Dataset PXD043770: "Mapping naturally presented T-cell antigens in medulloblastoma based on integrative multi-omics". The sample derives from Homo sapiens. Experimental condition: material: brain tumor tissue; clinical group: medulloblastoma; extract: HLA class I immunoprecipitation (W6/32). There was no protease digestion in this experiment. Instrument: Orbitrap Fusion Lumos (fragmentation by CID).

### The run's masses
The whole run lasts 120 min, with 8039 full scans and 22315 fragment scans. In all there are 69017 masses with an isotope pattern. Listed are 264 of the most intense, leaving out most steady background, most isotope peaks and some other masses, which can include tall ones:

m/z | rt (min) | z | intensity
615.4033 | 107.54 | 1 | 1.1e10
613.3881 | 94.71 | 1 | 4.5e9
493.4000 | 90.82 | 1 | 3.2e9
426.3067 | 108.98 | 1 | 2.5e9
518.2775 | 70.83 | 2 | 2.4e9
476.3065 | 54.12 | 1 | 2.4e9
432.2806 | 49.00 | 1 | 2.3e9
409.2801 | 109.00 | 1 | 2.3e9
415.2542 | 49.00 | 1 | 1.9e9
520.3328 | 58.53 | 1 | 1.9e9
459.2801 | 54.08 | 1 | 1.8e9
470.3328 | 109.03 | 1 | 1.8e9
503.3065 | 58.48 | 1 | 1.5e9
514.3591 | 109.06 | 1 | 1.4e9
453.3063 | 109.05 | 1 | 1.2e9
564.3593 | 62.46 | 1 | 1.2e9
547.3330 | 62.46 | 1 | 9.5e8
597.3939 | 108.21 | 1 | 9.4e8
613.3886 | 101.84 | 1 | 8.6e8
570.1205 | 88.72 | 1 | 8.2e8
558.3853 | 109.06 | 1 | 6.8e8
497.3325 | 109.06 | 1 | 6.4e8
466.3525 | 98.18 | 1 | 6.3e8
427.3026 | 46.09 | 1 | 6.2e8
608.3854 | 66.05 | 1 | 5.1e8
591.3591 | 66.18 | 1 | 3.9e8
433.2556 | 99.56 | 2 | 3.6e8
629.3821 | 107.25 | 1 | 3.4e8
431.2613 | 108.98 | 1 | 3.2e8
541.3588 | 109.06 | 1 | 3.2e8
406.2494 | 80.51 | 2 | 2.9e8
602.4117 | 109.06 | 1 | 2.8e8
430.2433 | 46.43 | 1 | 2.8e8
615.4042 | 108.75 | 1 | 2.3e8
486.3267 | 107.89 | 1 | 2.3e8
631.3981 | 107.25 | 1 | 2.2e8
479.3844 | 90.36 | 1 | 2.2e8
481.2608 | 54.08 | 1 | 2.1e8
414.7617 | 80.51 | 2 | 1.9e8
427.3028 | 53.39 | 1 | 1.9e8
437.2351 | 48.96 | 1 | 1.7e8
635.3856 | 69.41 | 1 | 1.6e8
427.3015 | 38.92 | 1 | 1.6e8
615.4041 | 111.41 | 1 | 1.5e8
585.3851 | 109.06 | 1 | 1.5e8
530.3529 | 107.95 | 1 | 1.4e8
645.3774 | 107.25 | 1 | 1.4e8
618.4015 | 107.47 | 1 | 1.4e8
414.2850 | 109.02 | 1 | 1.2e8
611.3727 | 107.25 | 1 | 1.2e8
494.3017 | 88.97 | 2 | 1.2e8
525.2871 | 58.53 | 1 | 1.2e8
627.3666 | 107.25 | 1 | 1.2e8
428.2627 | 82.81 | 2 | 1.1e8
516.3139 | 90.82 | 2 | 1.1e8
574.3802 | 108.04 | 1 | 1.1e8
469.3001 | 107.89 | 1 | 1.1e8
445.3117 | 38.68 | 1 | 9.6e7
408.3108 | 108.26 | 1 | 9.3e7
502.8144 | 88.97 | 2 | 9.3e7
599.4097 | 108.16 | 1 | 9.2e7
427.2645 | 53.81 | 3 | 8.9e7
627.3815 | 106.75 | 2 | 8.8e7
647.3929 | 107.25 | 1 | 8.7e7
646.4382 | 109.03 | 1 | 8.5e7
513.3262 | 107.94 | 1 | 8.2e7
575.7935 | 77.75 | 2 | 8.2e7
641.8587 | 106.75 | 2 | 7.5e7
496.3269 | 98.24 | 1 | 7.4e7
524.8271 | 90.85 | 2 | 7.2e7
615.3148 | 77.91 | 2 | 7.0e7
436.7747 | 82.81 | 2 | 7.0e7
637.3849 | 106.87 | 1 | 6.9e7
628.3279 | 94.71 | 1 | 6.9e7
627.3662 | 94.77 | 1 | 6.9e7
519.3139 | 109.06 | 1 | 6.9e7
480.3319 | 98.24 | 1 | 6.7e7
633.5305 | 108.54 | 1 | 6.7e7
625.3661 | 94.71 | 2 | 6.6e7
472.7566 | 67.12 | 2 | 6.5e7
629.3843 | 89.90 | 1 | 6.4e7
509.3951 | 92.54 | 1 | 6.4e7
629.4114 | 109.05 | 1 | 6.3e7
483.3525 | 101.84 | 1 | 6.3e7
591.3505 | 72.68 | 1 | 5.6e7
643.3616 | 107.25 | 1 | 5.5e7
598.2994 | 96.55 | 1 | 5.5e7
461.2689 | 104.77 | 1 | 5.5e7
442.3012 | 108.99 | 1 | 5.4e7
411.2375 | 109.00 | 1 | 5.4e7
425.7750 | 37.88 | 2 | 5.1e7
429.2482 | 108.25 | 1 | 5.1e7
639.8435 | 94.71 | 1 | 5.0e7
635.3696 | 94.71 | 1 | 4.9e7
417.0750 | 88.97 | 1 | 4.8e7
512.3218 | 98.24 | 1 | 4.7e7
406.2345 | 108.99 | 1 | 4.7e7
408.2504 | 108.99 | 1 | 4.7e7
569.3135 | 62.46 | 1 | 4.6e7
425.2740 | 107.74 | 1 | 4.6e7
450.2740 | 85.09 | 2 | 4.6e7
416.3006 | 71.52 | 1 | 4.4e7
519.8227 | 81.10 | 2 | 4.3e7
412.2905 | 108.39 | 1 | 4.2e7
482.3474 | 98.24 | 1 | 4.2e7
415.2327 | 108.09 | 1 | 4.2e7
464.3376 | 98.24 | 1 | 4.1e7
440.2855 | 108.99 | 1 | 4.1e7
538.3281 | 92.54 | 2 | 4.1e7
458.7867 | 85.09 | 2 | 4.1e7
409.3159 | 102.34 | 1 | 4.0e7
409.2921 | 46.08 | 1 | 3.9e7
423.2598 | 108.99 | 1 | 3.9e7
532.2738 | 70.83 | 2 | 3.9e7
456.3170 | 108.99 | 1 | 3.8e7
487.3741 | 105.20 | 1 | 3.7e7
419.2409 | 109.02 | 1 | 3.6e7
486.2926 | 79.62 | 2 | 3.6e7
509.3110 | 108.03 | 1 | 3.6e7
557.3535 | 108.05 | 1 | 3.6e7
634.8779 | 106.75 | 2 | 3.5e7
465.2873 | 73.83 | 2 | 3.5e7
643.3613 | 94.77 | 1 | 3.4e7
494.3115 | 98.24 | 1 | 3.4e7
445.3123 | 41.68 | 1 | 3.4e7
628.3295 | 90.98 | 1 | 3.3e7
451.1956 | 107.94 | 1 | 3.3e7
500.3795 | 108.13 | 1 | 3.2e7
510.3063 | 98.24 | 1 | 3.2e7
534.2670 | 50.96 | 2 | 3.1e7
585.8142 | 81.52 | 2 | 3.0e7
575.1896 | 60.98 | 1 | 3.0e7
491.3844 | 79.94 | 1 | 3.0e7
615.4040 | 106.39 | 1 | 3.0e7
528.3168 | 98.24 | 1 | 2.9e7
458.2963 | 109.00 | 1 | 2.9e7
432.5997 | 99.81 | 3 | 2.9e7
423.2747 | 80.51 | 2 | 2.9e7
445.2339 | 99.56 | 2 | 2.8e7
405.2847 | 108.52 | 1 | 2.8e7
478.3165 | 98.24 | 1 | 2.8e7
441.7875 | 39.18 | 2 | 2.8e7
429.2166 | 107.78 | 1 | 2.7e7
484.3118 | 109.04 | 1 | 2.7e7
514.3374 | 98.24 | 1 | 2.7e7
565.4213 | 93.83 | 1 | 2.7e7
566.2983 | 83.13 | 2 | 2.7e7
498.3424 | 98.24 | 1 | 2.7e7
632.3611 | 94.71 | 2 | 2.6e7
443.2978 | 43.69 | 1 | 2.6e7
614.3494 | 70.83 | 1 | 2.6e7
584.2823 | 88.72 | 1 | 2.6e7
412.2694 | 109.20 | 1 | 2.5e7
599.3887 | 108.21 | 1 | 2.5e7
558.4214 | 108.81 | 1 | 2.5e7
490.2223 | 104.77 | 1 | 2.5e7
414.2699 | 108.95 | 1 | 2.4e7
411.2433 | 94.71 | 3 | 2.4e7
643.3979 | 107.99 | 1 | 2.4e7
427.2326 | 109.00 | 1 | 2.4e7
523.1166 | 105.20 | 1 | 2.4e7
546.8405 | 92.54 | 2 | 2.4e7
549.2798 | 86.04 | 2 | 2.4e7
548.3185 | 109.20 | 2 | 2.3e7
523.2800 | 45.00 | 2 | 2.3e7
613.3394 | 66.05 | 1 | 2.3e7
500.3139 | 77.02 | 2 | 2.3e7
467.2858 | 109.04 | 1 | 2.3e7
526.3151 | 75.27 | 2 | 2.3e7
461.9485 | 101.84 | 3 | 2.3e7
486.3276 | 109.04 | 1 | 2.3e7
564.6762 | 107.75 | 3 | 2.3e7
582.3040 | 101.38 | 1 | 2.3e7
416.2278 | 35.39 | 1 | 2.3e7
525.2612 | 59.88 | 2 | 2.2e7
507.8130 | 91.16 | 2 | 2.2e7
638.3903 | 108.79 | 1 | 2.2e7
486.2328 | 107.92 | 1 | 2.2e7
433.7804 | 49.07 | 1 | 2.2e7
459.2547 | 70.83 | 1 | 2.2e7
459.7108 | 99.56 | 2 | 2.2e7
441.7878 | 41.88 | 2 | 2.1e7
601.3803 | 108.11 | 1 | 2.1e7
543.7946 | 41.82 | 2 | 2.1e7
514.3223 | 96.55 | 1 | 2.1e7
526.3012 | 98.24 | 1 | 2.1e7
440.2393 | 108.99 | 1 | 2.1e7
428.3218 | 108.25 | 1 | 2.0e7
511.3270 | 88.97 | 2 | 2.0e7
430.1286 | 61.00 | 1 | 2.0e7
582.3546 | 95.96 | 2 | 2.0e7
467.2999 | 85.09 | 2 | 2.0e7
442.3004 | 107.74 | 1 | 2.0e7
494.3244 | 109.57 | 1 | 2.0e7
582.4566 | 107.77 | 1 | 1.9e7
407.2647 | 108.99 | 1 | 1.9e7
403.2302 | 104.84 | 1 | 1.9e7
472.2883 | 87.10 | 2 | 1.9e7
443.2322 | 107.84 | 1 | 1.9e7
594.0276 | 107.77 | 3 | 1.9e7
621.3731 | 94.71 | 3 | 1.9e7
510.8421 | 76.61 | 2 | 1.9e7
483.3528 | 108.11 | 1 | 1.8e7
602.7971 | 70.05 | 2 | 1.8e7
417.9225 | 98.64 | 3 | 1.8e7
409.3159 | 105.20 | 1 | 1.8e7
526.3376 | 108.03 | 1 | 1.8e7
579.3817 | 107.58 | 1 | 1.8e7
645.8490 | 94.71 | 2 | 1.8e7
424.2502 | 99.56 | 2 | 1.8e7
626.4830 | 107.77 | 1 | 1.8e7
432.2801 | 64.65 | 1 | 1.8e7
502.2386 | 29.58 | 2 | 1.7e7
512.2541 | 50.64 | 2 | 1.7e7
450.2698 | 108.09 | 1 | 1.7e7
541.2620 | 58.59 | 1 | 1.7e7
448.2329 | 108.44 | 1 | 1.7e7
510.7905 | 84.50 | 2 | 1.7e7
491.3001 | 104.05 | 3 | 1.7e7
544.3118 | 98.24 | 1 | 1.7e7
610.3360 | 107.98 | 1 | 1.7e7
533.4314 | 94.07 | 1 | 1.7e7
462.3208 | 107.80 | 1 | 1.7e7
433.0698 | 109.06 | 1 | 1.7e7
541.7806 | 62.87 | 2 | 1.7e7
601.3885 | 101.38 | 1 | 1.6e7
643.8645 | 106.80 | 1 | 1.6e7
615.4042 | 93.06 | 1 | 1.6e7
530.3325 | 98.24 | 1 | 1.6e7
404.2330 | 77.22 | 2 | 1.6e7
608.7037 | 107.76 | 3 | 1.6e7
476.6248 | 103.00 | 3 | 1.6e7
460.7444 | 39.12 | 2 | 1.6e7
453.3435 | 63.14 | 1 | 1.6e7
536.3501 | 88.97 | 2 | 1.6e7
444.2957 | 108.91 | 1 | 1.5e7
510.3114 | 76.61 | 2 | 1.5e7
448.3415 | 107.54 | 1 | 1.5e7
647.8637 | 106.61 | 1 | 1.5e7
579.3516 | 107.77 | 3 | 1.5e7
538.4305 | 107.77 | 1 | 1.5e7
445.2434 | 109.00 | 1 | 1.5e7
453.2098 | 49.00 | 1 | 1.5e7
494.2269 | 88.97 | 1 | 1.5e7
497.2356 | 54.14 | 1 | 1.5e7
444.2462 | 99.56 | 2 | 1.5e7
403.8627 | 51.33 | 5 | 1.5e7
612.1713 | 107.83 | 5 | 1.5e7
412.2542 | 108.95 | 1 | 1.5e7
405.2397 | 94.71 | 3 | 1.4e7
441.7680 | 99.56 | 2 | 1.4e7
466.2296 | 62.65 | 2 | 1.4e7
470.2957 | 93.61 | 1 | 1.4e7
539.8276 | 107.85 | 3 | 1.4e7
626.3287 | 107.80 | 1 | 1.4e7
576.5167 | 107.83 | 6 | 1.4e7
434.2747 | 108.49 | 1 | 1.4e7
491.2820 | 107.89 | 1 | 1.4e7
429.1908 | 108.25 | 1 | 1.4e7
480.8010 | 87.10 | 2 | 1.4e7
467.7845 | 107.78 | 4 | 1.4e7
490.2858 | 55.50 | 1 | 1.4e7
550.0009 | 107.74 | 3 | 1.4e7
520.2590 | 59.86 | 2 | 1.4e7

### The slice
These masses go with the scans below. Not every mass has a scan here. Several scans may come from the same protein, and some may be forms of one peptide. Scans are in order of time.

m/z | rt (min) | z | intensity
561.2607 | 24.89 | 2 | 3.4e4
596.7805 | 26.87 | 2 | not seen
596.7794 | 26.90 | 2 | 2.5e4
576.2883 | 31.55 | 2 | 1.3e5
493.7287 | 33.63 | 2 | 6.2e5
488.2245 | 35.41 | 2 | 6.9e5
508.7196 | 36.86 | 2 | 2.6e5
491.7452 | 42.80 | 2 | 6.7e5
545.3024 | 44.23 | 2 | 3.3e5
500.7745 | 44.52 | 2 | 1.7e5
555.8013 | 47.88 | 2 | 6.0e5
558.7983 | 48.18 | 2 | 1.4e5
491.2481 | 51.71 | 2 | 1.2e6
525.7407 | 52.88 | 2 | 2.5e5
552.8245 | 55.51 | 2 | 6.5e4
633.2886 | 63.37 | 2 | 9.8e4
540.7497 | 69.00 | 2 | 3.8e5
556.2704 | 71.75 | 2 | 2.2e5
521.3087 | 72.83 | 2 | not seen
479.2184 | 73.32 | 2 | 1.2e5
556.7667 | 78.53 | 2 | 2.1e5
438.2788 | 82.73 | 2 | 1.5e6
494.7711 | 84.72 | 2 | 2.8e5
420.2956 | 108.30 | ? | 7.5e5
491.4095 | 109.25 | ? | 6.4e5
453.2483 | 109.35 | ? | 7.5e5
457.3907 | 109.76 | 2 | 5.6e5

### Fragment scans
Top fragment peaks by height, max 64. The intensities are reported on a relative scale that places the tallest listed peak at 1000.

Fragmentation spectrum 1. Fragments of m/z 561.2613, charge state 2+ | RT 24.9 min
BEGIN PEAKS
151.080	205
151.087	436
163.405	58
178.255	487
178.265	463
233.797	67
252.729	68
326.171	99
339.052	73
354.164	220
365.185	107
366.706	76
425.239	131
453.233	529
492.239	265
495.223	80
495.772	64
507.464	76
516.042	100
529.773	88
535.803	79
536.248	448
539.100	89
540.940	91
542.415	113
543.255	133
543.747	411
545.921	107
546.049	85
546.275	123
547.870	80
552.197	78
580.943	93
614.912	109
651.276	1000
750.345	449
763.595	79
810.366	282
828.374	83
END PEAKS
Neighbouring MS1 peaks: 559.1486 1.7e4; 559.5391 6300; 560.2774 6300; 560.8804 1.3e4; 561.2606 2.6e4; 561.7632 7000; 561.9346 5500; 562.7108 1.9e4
Fragment annotation: y6 at 651.276; b4-H2O at 453.233; y7 at 750.345; y5 at 536.248; b8-H2O at 810.366; b3-H2O at 354.164; y3 at 365.185; b8 at 828.374
Possible identities: {"EEIVDGNAKM[Oxidation]": "almost certain, 99%"}

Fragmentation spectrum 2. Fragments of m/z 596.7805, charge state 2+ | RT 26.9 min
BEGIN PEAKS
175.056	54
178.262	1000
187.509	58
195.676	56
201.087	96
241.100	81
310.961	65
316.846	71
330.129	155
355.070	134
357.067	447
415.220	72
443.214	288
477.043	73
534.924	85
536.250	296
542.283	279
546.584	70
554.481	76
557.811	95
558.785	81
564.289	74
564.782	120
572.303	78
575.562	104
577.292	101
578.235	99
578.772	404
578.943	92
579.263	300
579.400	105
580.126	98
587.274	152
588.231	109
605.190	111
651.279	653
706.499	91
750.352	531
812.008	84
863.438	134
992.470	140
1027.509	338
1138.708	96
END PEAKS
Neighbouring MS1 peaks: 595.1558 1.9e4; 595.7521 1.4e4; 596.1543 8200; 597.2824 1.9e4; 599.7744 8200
Relative to scan 1, the neutral mass is about 71.04 Da heavier. The peaks in common include that scan's y5, y6 and y7.
Fragment annotation: y6 at 651.279; y7 at 750.352; b10 at 1027.509; y5 at 536.250; b4 at 443.214; b5 at 542.283; b3 at 330.129; y9 at 992.470; y8 at 863.438; precursor-CH4SO^2 at 564.782; b2 at 201.087; a4 at 415.220
Possible identities: {"AEEIVDGNAKM[Oxidation]": "almost certain, 99%"}

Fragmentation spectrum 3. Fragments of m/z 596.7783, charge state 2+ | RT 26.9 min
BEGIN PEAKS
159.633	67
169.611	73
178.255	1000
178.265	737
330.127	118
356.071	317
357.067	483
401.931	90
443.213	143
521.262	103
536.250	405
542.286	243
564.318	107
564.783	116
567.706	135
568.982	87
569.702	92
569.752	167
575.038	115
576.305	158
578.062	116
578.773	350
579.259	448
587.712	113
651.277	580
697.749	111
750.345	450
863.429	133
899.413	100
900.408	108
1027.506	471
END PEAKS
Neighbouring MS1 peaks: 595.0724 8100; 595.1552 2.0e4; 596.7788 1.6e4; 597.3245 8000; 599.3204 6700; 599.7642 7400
The same precursor as scan 2 and at about the same time. Recurring here: that scan's b3, b4, b5, b10, y5, y6, y7 and y8.
Fragment annotation: y6 at 651.277; b10 at 1027.506; y7 at 750.345; y5 at 536.250; b5 at 542.286; b4 at 443.213; y8 at 863.429; b3 at 330.127; precursor-CH4SO^2 at 564.783; b9 iso1 at 900.408; b9 at 899.413
Possible identities: {"AEEIVDGNAKM[Oxidation]": "almost certain, 99%"}

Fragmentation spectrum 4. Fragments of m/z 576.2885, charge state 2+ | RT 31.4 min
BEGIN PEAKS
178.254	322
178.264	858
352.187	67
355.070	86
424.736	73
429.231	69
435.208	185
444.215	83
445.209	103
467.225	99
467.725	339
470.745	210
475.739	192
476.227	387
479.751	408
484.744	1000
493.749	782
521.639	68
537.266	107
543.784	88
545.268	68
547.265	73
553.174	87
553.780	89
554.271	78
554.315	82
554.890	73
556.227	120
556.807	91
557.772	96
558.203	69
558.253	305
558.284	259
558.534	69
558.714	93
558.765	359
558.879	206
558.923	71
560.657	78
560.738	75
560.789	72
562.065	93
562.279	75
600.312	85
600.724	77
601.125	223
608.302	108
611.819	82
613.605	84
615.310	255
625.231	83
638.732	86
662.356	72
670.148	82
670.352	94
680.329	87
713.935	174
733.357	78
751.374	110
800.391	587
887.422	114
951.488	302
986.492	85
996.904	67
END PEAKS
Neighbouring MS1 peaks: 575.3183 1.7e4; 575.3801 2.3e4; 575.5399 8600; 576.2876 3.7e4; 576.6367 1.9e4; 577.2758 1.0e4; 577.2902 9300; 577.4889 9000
Fragment annotation: b10-H2O^2 at 484.744; b10^2 at 493.749; b8 at 800.391; y9 at 951.488; b6 at 615.310; b9-H2O^2 at 435.208; b9 at 887.422; y6 at 608.302; y5 at 537.266; b10 at 986.492; b9^2 at 444.215; y3 at 352.187
Possible identities: {"AESKQAGQSVF": "almost certain, 99%"}

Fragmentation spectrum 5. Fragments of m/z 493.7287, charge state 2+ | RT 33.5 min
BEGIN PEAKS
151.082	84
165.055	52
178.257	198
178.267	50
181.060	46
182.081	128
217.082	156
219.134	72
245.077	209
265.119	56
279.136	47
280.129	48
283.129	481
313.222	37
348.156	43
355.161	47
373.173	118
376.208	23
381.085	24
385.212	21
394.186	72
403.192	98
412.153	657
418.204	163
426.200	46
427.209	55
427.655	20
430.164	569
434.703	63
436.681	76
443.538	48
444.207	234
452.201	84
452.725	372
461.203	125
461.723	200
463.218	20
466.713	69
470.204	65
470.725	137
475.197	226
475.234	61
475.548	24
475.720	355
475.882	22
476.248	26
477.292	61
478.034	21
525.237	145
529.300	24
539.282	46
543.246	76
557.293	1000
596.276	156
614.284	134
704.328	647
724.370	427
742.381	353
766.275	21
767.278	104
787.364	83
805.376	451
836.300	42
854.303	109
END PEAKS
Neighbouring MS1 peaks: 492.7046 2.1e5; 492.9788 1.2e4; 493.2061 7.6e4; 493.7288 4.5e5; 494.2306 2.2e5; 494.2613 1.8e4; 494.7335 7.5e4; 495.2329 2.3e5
Fragment annotation: b5 at 557.293; y3-H2O at 412.153; b6 at 704.328; y3 at 430.164; y2 at 283.129; b7 at 805.376; y6-H2O at 724.370; y6 at 742.381; b4 at 444.207; b2 at 245.077; a2 at 217.082; y5-H2O at 596.276; y4-H2O at 525.237; y5 at 614.284; y1 at 182.081; b3 at 373.173; b7^2 at 403.192; b7-H2O at 787.364; y4 at 543.246; b7-H2O^2 at 394.186; y2-H2O at 265.119; y7-H2O^2 at 427.209; b3-H2O at 355.161; b4-H2O at 426.200; b5-H2O at 539.282; int KAI at 313.222; a5 at 529.300
Possible identities: {"DEKAIM[Oxidation]TY": "almost certain, 99%"}

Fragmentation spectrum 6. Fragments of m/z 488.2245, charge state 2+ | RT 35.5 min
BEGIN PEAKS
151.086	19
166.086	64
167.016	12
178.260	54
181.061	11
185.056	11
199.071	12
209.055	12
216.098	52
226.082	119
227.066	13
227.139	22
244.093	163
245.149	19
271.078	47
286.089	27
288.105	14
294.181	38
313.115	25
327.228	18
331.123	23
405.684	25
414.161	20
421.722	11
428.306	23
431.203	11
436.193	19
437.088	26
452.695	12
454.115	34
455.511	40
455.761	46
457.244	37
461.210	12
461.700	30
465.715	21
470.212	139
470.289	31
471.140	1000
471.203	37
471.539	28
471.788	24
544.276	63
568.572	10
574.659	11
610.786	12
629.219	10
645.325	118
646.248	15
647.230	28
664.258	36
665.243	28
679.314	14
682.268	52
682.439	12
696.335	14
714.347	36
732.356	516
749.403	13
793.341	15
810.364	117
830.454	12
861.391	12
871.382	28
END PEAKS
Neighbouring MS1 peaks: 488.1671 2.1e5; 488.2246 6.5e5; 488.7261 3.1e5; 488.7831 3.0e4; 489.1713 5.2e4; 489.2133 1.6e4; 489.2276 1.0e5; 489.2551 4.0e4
Fragment annotation: y6 at 732.356; b2 at 244.093; b2-H2O at 226.082; y5 at 645.325; b7 at 810.364; y1 at 166.086; y4 at 544.276; a2 at 216.098; b6 at 682.268; y2 at 294.181; y3 at 457.244; y6-H2O at 714.347; b6-H2O at 664.258; b6-NH3 at 665.243; b3-H2O at 313.115; b7^2 at 405.684; b3 at 331.123; b4-H2O at 414.161; b7-NH3 at 793.341; b2-NH3 at 227.066; y7 at 861.391; y7^2 at 431.203
Possible identities: {"NESTSYKF": "almost certain, 99%"}

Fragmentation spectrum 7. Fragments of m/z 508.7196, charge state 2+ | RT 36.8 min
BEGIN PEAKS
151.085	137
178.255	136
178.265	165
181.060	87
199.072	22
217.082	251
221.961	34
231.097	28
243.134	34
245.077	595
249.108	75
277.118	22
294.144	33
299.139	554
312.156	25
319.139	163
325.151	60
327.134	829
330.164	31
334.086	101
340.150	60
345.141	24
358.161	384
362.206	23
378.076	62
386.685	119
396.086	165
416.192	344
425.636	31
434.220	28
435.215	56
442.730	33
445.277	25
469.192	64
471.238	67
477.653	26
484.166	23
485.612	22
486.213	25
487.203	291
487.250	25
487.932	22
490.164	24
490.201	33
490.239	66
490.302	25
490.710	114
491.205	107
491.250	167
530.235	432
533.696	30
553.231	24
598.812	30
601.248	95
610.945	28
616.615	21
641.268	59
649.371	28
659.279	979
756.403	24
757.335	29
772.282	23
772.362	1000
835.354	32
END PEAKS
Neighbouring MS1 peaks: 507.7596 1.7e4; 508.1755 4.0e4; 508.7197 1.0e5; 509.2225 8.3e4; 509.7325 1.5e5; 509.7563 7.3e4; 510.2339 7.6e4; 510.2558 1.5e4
Fragment annotation: y6 at 772.362; y5 at 659.279; b2 at 245.077; y4 at 530.235; b3 at 358.161; y3 at 416.192; b4 at 487.203; a2 at 217.082; y2 at 319.139; y6^2 at 386.685; b5 at 601.248; b4-H2O at 469.192; b3-H2O at 340.150; y5-H2O at 641.268; int EI at 243.134; b7 at 835.354; a3 at 330.164
Possible identities: {"DEIENPHY": "almost certain, 99%"}

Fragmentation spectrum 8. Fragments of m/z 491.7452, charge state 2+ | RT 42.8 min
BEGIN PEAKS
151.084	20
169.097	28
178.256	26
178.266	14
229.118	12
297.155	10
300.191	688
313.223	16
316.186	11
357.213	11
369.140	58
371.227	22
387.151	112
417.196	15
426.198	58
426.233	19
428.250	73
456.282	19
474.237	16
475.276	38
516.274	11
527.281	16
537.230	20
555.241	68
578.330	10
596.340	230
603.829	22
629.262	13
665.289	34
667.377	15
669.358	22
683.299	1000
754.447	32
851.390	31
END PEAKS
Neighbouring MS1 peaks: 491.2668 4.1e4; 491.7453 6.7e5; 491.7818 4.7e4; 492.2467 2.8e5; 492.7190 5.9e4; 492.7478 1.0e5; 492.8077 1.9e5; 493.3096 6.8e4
Fragment annotation: b6 at 683.299; y3 at 300.191; y6 at 596.340; b3 at 387.151; y4 at 428.250; b5 at 555.241; int EQPA at 426.198; b3-H2O at 369.140; b6-H2O at 665.289; b8 at 851.390; int PA at 169.097; b5-H2O at 537.230; int QPA at 297.155
Possible identities: {"EEQPAQPAL": "almost certain, 99%"}

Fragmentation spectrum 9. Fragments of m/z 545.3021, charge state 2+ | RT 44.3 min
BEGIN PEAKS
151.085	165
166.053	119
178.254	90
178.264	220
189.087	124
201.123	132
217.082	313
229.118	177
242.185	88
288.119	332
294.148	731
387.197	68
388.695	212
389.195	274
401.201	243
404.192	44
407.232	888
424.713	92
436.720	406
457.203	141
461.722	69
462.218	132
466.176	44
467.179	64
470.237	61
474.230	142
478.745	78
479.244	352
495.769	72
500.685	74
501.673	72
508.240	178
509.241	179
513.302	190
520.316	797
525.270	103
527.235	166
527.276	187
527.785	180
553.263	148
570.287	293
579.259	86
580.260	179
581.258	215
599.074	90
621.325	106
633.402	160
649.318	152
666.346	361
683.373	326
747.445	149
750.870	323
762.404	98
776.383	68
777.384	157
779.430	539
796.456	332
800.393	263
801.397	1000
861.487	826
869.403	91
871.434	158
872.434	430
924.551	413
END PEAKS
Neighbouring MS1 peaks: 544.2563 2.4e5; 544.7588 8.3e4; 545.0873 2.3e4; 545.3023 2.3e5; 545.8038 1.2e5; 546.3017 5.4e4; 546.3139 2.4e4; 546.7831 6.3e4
Fragment annotation: y3 at 407.232; y7 at 861.487; y4 at 520.316; y2 at 294.148; b7-NH3 at 779.430; b8 at 924.551; b6-NH3 at 666.346; b7 at 796.456; b6 at 683.373; b5 at 570.287; precursor-CH4SO^2 at 513.302; b2 at 229.118; y5 at 633.402; y6 at 747.445; b5-NH3 at 553.263; b4 at 457.203; a2 at 201.123; y1 at 166.053; int LK at 242.185; y8^2 at 495.769
Possible identities: {"VENNLILKM[Oxidation]": "almost certain, 99%"}
Probable co-eluting peptide: SEAPAEVTHF, 2+, precursor 544.26. Ions: b2 at 217.082; b3 at 288.119; y3 at 404.192; y7 at 800.393; y8 at 871.434

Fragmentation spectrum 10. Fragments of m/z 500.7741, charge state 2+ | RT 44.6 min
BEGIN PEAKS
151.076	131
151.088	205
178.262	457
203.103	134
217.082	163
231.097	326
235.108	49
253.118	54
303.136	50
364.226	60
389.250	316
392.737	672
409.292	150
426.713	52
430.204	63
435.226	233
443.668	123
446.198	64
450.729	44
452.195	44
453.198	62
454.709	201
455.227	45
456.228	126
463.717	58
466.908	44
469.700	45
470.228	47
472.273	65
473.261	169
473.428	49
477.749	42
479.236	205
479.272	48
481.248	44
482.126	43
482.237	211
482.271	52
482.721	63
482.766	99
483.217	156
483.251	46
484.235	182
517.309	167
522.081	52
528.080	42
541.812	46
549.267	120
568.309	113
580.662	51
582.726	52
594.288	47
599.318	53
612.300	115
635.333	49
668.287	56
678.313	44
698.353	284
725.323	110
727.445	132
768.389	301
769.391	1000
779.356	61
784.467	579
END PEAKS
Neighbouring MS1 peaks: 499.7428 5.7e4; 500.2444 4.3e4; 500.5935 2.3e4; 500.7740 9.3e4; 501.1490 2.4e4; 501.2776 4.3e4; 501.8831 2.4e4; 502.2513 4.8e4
Fragment annotation: y7^2 at 392.737; y7 at 784.467; y3 at 389.250; b8^2 at 435.226; b5 at 484.235; y4 at 517.309; b2 at 217.082; y6 at 727.445; b6 at 612.300; y6^2 at 364.226; b8-NH3^2 at 426.713; b6-H2O at 594.288
Possible identities: {"SEGPLQTRL": "almost certain, 98%"}

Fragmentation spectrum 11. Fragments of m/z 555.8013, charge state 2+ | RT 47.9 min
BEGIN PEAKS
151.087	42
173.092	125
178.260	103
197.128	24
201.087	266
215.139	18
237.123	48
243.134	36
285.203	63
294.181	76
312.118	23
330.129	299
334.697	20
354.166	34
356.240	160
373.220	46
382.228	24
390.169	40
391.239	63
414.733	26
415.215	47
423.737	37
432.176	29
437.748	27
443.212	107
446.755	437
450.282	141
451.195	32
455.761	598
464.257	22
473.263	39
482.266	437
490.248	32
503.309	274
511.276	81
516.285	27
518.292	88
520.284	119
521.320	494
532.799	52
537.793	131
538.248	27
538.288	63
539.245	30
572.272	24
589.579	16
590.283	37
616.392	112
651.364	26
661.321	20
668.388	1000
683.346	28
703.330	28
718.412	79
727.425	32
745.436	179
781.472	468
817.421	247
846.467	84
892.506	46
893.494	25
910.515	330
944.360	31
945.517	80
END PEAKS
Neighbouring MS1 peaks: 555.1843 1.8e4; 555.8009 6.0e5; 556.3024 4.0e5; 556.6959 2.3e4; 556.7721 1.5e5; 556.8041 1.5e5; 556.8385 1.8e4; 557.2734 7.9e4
Fragment annotation: y5 at 668.388; y7^2 at 455.761; y4 at 521.320; y6 at 781.472; y7-H2O^2 at 446.755; y7 at 910.515; b3 at 330.129; y4-H2O at 503.309; b2 at 201.087; b7 at 817.421; int ARK at 356.240; y3 at 450.282; a2 at 173.092; y8^2 at 520.284; b4 at 443.212; y8-H2O^2 at 511.276; b8 at 945.517; y2 at 294.181; int RK at 285.203; y6^2 at 391.239; y7-H2O at 892.506; b8^2 at 473.263; b5 at 590.283; int EL at 243.134; y5-NH3 at 651.364; y7-NH3 at 893.494; b5-H2O at 572.272; b3-H2O at 312.118; b8-H2O^2 at 464.257; y5^2 at 334.697; b6 at 661.321; int EL-CO at 215.139
Possible identities: {"AEELFARKF": "almost certain, 99%"}

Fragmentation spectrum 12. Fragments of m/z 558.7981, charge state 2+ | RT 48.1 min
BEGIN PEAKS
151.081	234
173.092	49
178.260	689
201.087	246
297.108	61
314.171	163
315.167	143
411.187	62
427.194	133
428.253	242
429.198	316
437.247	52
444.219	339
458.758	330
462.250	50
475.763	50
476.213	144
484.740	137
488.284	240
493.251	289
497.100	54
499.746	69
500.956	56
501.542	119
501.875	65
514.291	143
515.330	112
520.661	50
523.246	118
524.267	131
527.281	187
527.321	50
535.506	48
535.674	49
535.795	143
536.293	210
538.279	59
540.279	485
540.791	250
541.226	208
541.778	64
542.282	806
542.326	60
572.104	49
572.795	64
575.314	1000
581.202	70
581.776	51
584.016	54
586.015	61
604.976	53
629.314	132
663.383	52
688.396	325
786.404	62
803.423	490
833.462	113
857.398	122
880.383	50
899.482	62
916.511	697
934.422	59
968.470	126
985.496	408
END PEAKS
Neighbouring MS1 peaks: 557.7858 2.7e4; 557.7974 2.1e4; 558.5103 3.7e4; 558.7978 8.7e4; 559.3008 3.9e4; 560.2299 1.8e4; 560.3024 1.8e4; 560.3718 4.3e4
Fragment annotation: y5 at 575.314; b5 at 542.282; y8 at 916.511; y7 at 803.423; b9 at 985.496; int SNNK at 444.219; y8^2 at 458.758; y6 at 688.396; b4 at 429.198; b9^2 at 493.251; b2 at 201.087; y4 at 488.284; b3 at 314.171; int ISN at 315.167; b9-NH3^2 at 484.740; b6 at 629.314; b5-H2O at 524.267; b9-NH3 at 968.470; b8 at 857.398; y7-NH3 at 786.404; y8-NH3 at 899.482; b4-H2O at 411.187; a2 at 173.092
Possible identities: {"AELDISNNKI": "almost certain, 99%"}

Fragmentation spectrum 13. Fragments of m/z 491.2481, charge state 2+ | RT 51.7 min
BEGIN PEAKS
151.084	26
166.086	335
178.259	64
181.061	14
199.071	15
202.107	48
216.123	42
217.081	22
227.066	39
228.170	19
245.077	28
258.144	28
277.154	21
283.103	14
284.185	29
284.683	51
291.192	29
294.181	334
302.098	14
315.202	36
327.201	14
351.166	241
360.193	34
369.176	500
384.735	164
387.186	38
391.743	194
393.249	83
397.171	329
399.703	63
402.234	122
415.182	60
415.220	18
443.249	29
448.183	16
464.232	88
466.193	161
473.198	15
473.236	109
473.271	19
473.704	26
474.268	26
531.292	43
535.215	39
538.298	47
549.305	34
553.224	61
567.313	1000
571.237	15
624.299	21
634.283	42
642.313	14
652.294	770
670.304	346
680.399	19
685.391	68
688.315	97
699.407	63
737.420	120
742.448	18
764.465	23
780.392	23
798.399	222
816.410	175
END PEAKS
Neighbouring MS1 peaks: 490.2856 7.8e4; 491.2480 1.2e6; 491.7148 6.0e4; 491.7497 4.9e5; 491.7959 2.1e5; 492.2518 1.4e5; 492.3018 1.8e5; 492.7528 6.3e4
Fragment annotation: y5 at 567.313; b7-H2O at 670.304; y1 at 166.086; y2 at 294.181; b4-H2O at 397.171; b8-H2O at 798.399; b8 at 816.410; int SSVK at 402.234; y7 at 737.420; b7 at 688.315; y3 at 393.249; b8-H2O^2 at 399.703; b4 at 415.182; b2-H2O at 227.066; a4 at 387.186; int SVK at 315.202; y5-H2O at 549.305; int GIS at 258.144; b2 at 245.077; a2 at 217.081; y2-NH3 at 277.154; y6 at 680.399; int VK at 228.170; b6-H2O at 571.237; b3 at 302.098
Possible identities: {"EDGISSVKF": "almost certain, 99%"}

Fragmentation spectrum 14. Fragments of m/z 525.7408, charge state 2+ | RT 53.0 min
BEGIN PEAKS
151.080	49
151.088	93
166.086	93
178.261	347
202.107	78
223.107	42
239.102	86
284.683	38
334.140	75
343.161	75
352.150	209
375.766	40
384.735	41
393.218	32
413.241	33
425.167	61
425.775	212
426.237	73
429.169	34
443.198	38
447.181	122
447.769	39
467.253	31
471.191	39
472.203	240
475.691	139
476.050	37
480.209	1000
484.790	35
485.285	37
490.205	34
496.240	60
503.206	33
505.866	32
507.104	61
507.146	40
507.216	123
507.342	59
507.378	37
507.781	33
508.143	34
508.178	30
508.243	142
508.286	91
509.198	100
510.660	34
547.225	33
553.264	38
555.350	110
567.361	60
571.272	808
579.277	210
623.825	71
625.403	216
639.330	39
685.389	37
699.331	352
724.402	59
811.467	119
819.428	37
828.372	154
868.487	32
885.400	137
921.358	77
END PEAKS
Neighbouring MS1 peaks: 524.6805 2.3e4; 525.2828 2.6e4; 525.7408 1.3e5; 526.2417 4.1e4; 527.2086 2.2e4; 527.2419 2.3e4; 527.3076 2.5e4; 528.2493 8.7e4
Fragment annotation: y4 at 480.209; b5 at 571.272; b6 at 699.331; b4 at 472.203; y5 at 579.277; y3 at 352.150; b7 at 828.372; b8 at 885.400; y1 at 166.086; y3-H2O at 334.140; b3 at 343.161; y2 at 223.107; b5-H2O at 553.264
Possible identities: {"NEVEVQEGF": "almost certain, 99%"}

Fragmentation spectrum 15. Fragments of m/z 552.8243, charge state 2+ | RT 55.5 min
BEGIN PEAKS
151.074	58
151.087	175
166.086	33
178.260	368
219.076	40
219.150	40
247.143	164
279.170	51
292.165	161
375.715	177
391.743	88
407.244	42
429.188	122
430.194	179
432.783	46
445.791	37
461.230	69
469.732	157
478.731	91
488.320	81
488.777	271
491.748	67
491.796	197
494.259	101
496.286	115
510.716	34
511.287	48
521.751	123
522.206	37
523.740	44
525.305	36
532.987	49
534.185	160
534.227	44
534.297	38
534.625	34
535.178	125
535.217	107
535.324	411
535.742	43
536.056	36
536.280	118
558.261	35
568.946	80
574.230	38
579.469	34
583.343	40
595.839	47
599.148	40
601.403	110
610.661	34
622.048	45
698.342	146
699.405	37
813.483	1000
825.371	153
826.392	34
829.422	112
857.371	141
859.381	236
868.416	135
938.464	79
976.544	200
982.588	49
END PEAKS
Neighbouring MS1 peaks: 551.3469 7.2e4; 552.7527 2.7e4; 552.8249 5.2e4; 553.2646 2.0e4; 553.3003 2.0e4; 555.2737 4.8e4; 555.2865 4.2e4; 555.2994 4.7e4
Fragment annotation: y7 at 813.483; y8^2 at 488.777; y8 at 976.544; b2 at 292.165; y5 at 601.403; y4 at 488.320; y7^2 at 407.244; y6-NH3 at 699.405
Possible identities: {"KYPDIISRI": "almost certain, 99%"}

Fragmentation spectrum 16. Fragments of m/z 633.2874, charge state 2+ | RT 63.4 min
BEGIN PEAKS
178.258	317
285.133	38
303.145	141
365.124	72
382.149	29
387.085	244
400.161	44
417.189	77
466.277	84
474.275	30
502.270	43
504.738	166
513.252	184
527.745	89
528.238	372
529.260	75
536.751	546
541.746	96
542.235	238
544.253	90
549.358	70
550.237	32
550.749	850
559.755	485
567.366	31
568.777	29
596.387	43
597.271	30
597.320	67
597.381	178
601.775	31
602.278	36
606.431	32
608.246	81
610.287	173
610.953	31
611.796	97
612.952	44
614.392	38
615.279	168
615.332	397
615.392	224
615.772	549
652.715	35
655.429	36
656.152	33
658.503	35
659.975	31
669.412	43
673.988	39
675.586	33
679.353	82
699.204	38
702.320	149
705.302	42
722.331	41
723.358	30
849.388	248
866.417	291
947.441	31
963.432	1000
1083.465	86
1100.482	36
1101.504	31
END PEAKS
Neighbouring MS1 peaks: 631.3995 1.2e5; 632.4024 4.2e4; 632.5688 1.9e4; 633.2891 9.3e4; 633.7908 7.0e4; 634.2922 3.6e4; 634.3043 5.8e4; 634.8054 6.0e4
Fragment annotation: b8 at 963.432; b9^2 at 550.749; b7 at 849.388; b9-NH3^2 at 542.235; y8^2 at 513.252; y8-NH3^2 at 504.738; b6 at 702.320; y2 at 303.145; b9-H2O^2 at 541.746; b4 at 544.253; b9-NH3 at 1083.465; y3 at 417.189; y3-NH3 at 400.161; y6-NH3 at 705.302; y6 at 722.331; y2-H2O at 285.133; b9 at 1100.482
Possible identities: {"[Gln->pyro-Glu]-QEFRASFNHF": "almost certain, 99%"}

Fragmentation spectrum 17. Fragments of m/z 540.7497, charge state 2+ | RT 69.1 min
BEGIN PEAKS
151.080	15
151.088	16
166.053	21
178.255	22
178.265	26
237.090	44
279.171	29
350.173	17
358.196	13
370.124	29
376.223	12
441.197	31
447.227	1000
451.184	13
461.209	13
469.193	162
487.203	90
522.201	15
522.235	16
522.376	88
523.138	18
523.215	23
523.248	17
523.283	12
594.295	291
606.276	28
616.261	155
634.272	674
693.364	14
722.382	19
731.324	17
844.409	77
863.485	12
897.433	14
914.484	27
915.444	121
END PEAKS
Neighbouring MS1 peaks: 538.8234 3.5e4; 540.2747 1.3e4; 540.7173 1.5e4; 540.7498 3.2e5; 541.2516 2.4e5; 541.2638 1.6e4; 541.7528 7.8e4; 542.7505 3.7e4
Fragment annotation: y4 at 447.227; b5 at 634.272; y5 at 594.295; b4-H2O at 469.193; b5-H2O at 616.261; b8 at 915.444; b4 at 487.203; b7 at 844.409; y2 at 237.090; b3-H2O at 370.124; a5 at 606.276; y1 at 166.053; b6 at 731.324; y3 at 350.173; b8-H2O at 897.433; y6 at 693.364
Possible identities: {"EEEVFPLAM[Oxidation]": "almost certain, 99%"}

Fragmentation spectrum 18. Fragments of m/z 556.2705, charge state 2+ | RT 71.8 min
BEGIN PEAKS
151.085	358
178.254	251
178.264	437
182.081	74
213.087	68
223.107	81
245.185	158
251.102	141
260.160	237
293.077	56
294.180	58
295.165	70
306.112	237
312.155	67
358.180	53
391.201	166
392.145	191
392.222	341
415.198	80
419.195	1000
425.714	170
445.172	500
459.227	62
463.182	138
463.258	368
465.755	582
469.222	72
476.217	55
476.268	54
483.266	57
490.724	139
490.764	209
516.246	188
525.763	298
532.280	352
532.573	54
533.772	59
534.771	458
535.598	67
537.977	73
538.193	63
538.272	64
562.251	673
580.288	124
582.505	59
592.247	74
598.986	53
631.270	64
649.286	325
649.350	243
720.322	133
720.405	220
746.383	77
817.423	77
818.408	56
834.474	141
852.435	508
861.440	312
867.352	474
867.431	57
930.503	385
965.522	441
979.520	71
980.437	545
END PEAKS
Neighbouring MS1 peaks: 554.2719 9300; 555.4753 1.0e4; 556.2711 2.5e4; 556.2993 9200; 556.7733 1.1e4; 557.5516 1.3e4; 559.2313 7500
Fragment annotation: int SAM[Oxidation]I at 419.195; b5 at 562.251; b9 at 980.437; b4-H2O at 445.172; b8 at 867.352; y4 at 463.258; y5-H2O at 532.280; y3 at 392.222; b6 at 649.286; y8 at 861.440; int SAM[Oxidation] at 306.112; y2 at 245.185; b2 at 251.102; b4 at 463.182; b7 at 720.322; a2 at 223.107; int PDV at 312.155; b6-H2O at 631.270
Possible identities: {"SYPDVSAM[Oxidation]IL": "almost certain, 99%"}

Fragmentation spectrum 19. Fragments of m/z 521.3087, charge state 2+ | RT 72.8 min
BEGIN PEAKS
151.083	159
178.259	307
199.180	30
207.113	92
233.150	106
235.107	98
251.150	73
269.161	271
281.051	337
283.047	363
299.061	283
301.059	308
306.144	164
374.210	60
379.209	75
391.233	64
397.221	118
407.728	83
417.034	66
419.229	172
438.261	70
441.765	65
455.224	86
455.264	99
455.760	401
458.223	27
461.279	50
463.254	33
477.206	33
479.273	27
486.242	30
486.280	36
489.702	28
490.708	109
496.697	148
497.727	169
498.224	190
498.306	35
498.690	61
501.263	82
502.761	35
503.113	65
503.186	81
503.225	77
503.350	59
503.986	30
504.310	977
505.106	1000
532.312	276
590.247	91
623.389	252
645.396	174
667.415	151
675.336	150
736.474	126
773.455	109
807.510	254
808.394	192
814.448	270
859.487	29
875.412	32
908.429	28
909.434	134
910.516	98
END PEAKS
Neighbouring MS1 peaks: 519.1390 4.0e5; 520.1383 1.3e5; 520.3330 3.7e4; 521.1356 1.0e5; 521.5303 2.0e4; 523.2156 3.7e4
Fragment annotation: b8^2 at 455.760; b5 at 532.312; y2 at 269.161; y7 at 807.510; y5 at 623.389; b6 at 645.396; b4 at 419.229; b3 at 306.144; y6 at 736.474; y3 at 397.221; b7 at 773.455; b2 at 235.107; b8 at 910.516; a2 at 207.113; y3-H2O at 379.209; y2-H2O at 251.150; a4 at 391.233; int YALL at 461.279
Possible identities: {"AYALLLQHL": "almost certain, 99%"}

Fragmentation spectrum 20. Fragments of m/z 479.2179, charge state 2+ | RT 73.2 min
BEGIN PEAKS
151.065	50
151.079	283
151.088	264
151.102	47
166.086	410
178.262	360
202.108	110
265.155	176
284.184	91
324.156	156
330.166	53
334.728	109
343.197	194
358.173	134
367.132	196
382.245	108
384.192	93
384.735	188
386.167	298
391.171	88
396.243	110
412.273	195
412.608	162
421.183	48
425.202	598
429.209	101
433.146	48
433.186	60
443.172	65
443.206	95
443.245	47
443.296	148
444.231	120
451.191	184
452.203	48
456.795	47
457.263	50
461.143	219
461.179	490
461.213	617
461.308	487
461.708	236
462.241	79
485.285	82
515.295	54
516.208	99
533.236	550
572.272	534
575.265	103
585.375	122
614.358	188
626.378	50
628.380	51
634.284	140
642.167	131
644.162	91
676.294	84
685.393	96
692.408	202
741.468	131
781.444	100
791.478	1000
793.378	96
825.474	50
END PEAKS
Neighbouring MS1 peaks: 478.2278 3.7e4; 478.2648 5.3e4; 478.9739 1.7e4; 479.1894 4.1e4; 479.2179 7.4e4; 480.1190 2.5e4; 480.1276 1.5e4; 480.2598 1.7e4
Fragment annotation: y4 at 425.202; b5 at 533.236; y5 at 572.272; y1 at 166.086; b4 at 386.167; y3 at 324.156; b6 at 634.284; a4 at 358.173; b5-NH3 at 516.208
Possible identities: {"DGNVFTTGF": "highly likely, 95%"}
Probable co-eluting peptide: SELLIHVF, 2+, precursor 479.27. Ions: y2 at 265.155; b3 at 330.166; y4 at 515.295; y5 at 628.380; y6 at 741.468

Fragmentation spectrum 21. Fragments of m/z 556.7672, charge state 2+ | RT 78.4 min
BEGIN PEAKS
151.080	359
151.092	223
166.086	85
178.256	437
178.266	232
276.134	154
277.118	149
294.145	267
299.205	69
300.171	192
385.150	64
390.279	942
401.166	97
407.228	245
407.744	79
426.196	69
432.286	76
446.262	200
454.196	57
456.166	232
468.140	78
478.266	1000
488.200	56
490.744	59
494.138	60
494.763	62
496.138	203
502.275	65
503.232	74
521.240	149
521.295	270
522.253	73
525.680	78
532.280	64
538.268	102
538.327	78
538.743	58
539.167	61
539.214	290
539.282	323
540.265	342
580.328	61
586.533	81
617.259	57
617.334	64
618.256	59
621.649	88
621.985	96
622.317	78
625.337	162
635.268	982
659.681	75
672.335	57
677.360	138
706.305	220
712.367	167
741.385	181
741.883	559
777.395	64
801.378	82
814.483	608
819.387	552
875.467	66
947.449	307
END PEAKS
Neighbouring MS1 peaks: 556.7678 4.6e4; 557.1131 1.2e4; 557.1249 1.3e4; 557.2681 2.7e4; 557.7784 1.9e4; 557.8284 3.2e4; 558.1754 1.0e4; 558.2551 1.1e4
Fragment annotation: y4 at 478.266; b6 at 635.268; b8 at 819.387; b9 at 947.449; y2 at 294.145; y3 at 407.228; b7 at 706.305; y6 at 712.367; y5 at 625.337; y2-H2O at 276.134; y2-NH3 at 277.118; b4 at 401.166; y1 at 166.086; b8-H2O at 801.378; b6-H2O at 617.259; b5 at 488.200
Possible identities: {"AEAESFAIQF": "almost certain, 99%"}

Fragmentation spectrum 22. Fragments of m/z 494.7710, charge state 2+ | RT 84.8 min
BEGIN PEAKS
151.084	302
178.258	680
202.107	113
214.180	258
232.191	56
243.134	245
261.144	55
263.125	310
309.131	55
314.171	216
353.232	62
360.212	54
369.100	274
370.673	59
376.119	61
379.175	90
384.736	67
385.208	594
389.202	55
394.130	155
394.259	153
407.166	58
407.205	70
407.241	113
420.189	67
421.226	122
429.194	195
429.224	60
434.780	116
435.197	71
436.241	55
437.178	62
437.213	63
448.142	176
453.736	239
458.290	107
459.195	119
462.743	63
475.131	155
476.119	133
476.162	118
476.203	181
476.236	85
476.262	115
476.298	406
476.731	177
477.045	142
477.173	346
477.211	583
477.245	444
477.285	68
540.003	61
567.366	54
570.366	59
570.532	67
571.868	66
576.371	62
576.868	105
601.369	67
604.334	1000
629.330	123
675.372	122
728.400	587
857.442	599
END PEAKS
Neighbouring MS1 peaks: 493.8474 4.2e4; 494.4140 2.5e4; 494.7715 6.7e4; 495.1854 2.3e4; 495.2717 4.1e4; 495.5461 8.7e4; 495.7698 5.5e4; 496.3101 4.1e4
Fragment annotation: y5 at 604.334; b8 at 857.442; b4 at 385.208; b7 at 728.400; y2-H2O at 243.134; b3 at 314.171; b6 at 629.330; y6 at 675.372; y2 at 261.144; y3 at 360.212
Possible identities: {"AEIAPFVEI": "almost certain, 99%"}

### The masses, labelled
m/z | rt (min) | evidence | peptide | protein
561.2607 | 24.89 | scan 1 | EEIVDGNAKM[Oxidation] | ACTN4
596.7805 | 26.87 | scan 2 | AEEIVDGNAKM[Oxidation] | ACTN4
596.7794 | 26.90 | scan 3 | AEEIVDGNAKM[Oxidation] | ACTN4
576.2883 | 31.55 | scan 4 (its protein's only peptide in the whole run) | AESKQAGQSVF | MIF4GD (rests on one peptide)
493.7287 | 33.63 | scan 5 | DEKAIM[Oxidation]TY | ACTN4 (or a close relative)
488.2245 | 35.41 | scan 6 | NESTSYKF | FNDC3A
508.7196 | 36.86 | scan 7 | DEIENPHY | FNDC3A
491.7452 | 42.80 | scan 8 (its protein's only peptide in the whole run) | EEQPAQPAL | PIP4P2 (rests on one peptide)
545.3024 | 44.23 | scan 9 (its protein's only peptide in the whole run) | VENNLILKM[Oxidation] | PDPK1 (rests on one peptide)
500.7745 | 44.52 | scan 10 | SEGPLQTRL | CLTC
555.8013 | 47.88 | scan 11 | AEELFARKF | CLTC
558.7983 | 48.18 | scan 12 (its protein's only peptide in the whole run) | AELDISNNKI | PKD1 (rests on one peptide)
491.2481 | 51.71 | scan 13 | EDGISSVKF | BUB3
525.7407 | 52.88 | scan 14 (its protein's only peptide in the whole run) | NEVEVQEGF | ASCC1 (rests on one peptide)
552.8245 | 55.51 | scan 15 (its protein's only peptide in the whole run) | KYPDIISRI | LIG1 (rests on one peptide)
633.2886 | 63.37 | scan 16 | [Gln->pyro-Glu]-QEFRASFNHF | ACTN4
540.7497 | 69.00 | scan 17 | EEEVFPLAM[Oxidation] | CCND3 (or a close relative)
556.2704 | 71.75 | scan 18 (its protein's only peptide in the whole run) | SYPDVSAM[Oxidation]IL | ABHD16A (rests on one peptide)
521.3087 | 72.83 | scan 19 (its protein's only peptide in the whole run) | AYALLLQHL | SLC26A6 (rests on one peptide)
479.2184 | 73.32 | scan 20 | DGNVFTTGF | CORO1C
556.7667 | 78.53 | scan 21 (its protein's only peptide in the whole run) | AEAESFAIQF | KNTC1 (rests on one peptide)
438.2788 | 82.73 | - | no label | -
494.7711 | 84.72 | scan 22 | AEIAPFVEI | CSE1L
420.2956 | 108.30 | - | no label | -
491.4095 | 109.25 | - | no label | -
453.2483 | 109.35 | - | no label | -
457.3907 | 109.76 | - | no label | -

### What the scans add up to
- Scans 1, 2, 3, 5 and 16: 4 peptides of Alpha-actinin-4 (ACTN4, O43707). These scans cover residues 131-141, 253-260 and 768-777 of its 911 residues. 1 of the peptides could also come from a close relative.
- Scans 6 and 7: 2 peptides of Fibronectin type-III domain-containing protein 3A (FNDC3A, Q9Y2H6). These scans cover residues 865-872 and 1014-1021 of its 1198 residues.
- Scans 10 and 11: 2 peptides of Clathrin heavy chain 1 (CLTC, Q00610). These scans cover residues 360-368 and 576-584 of its 1675 residues.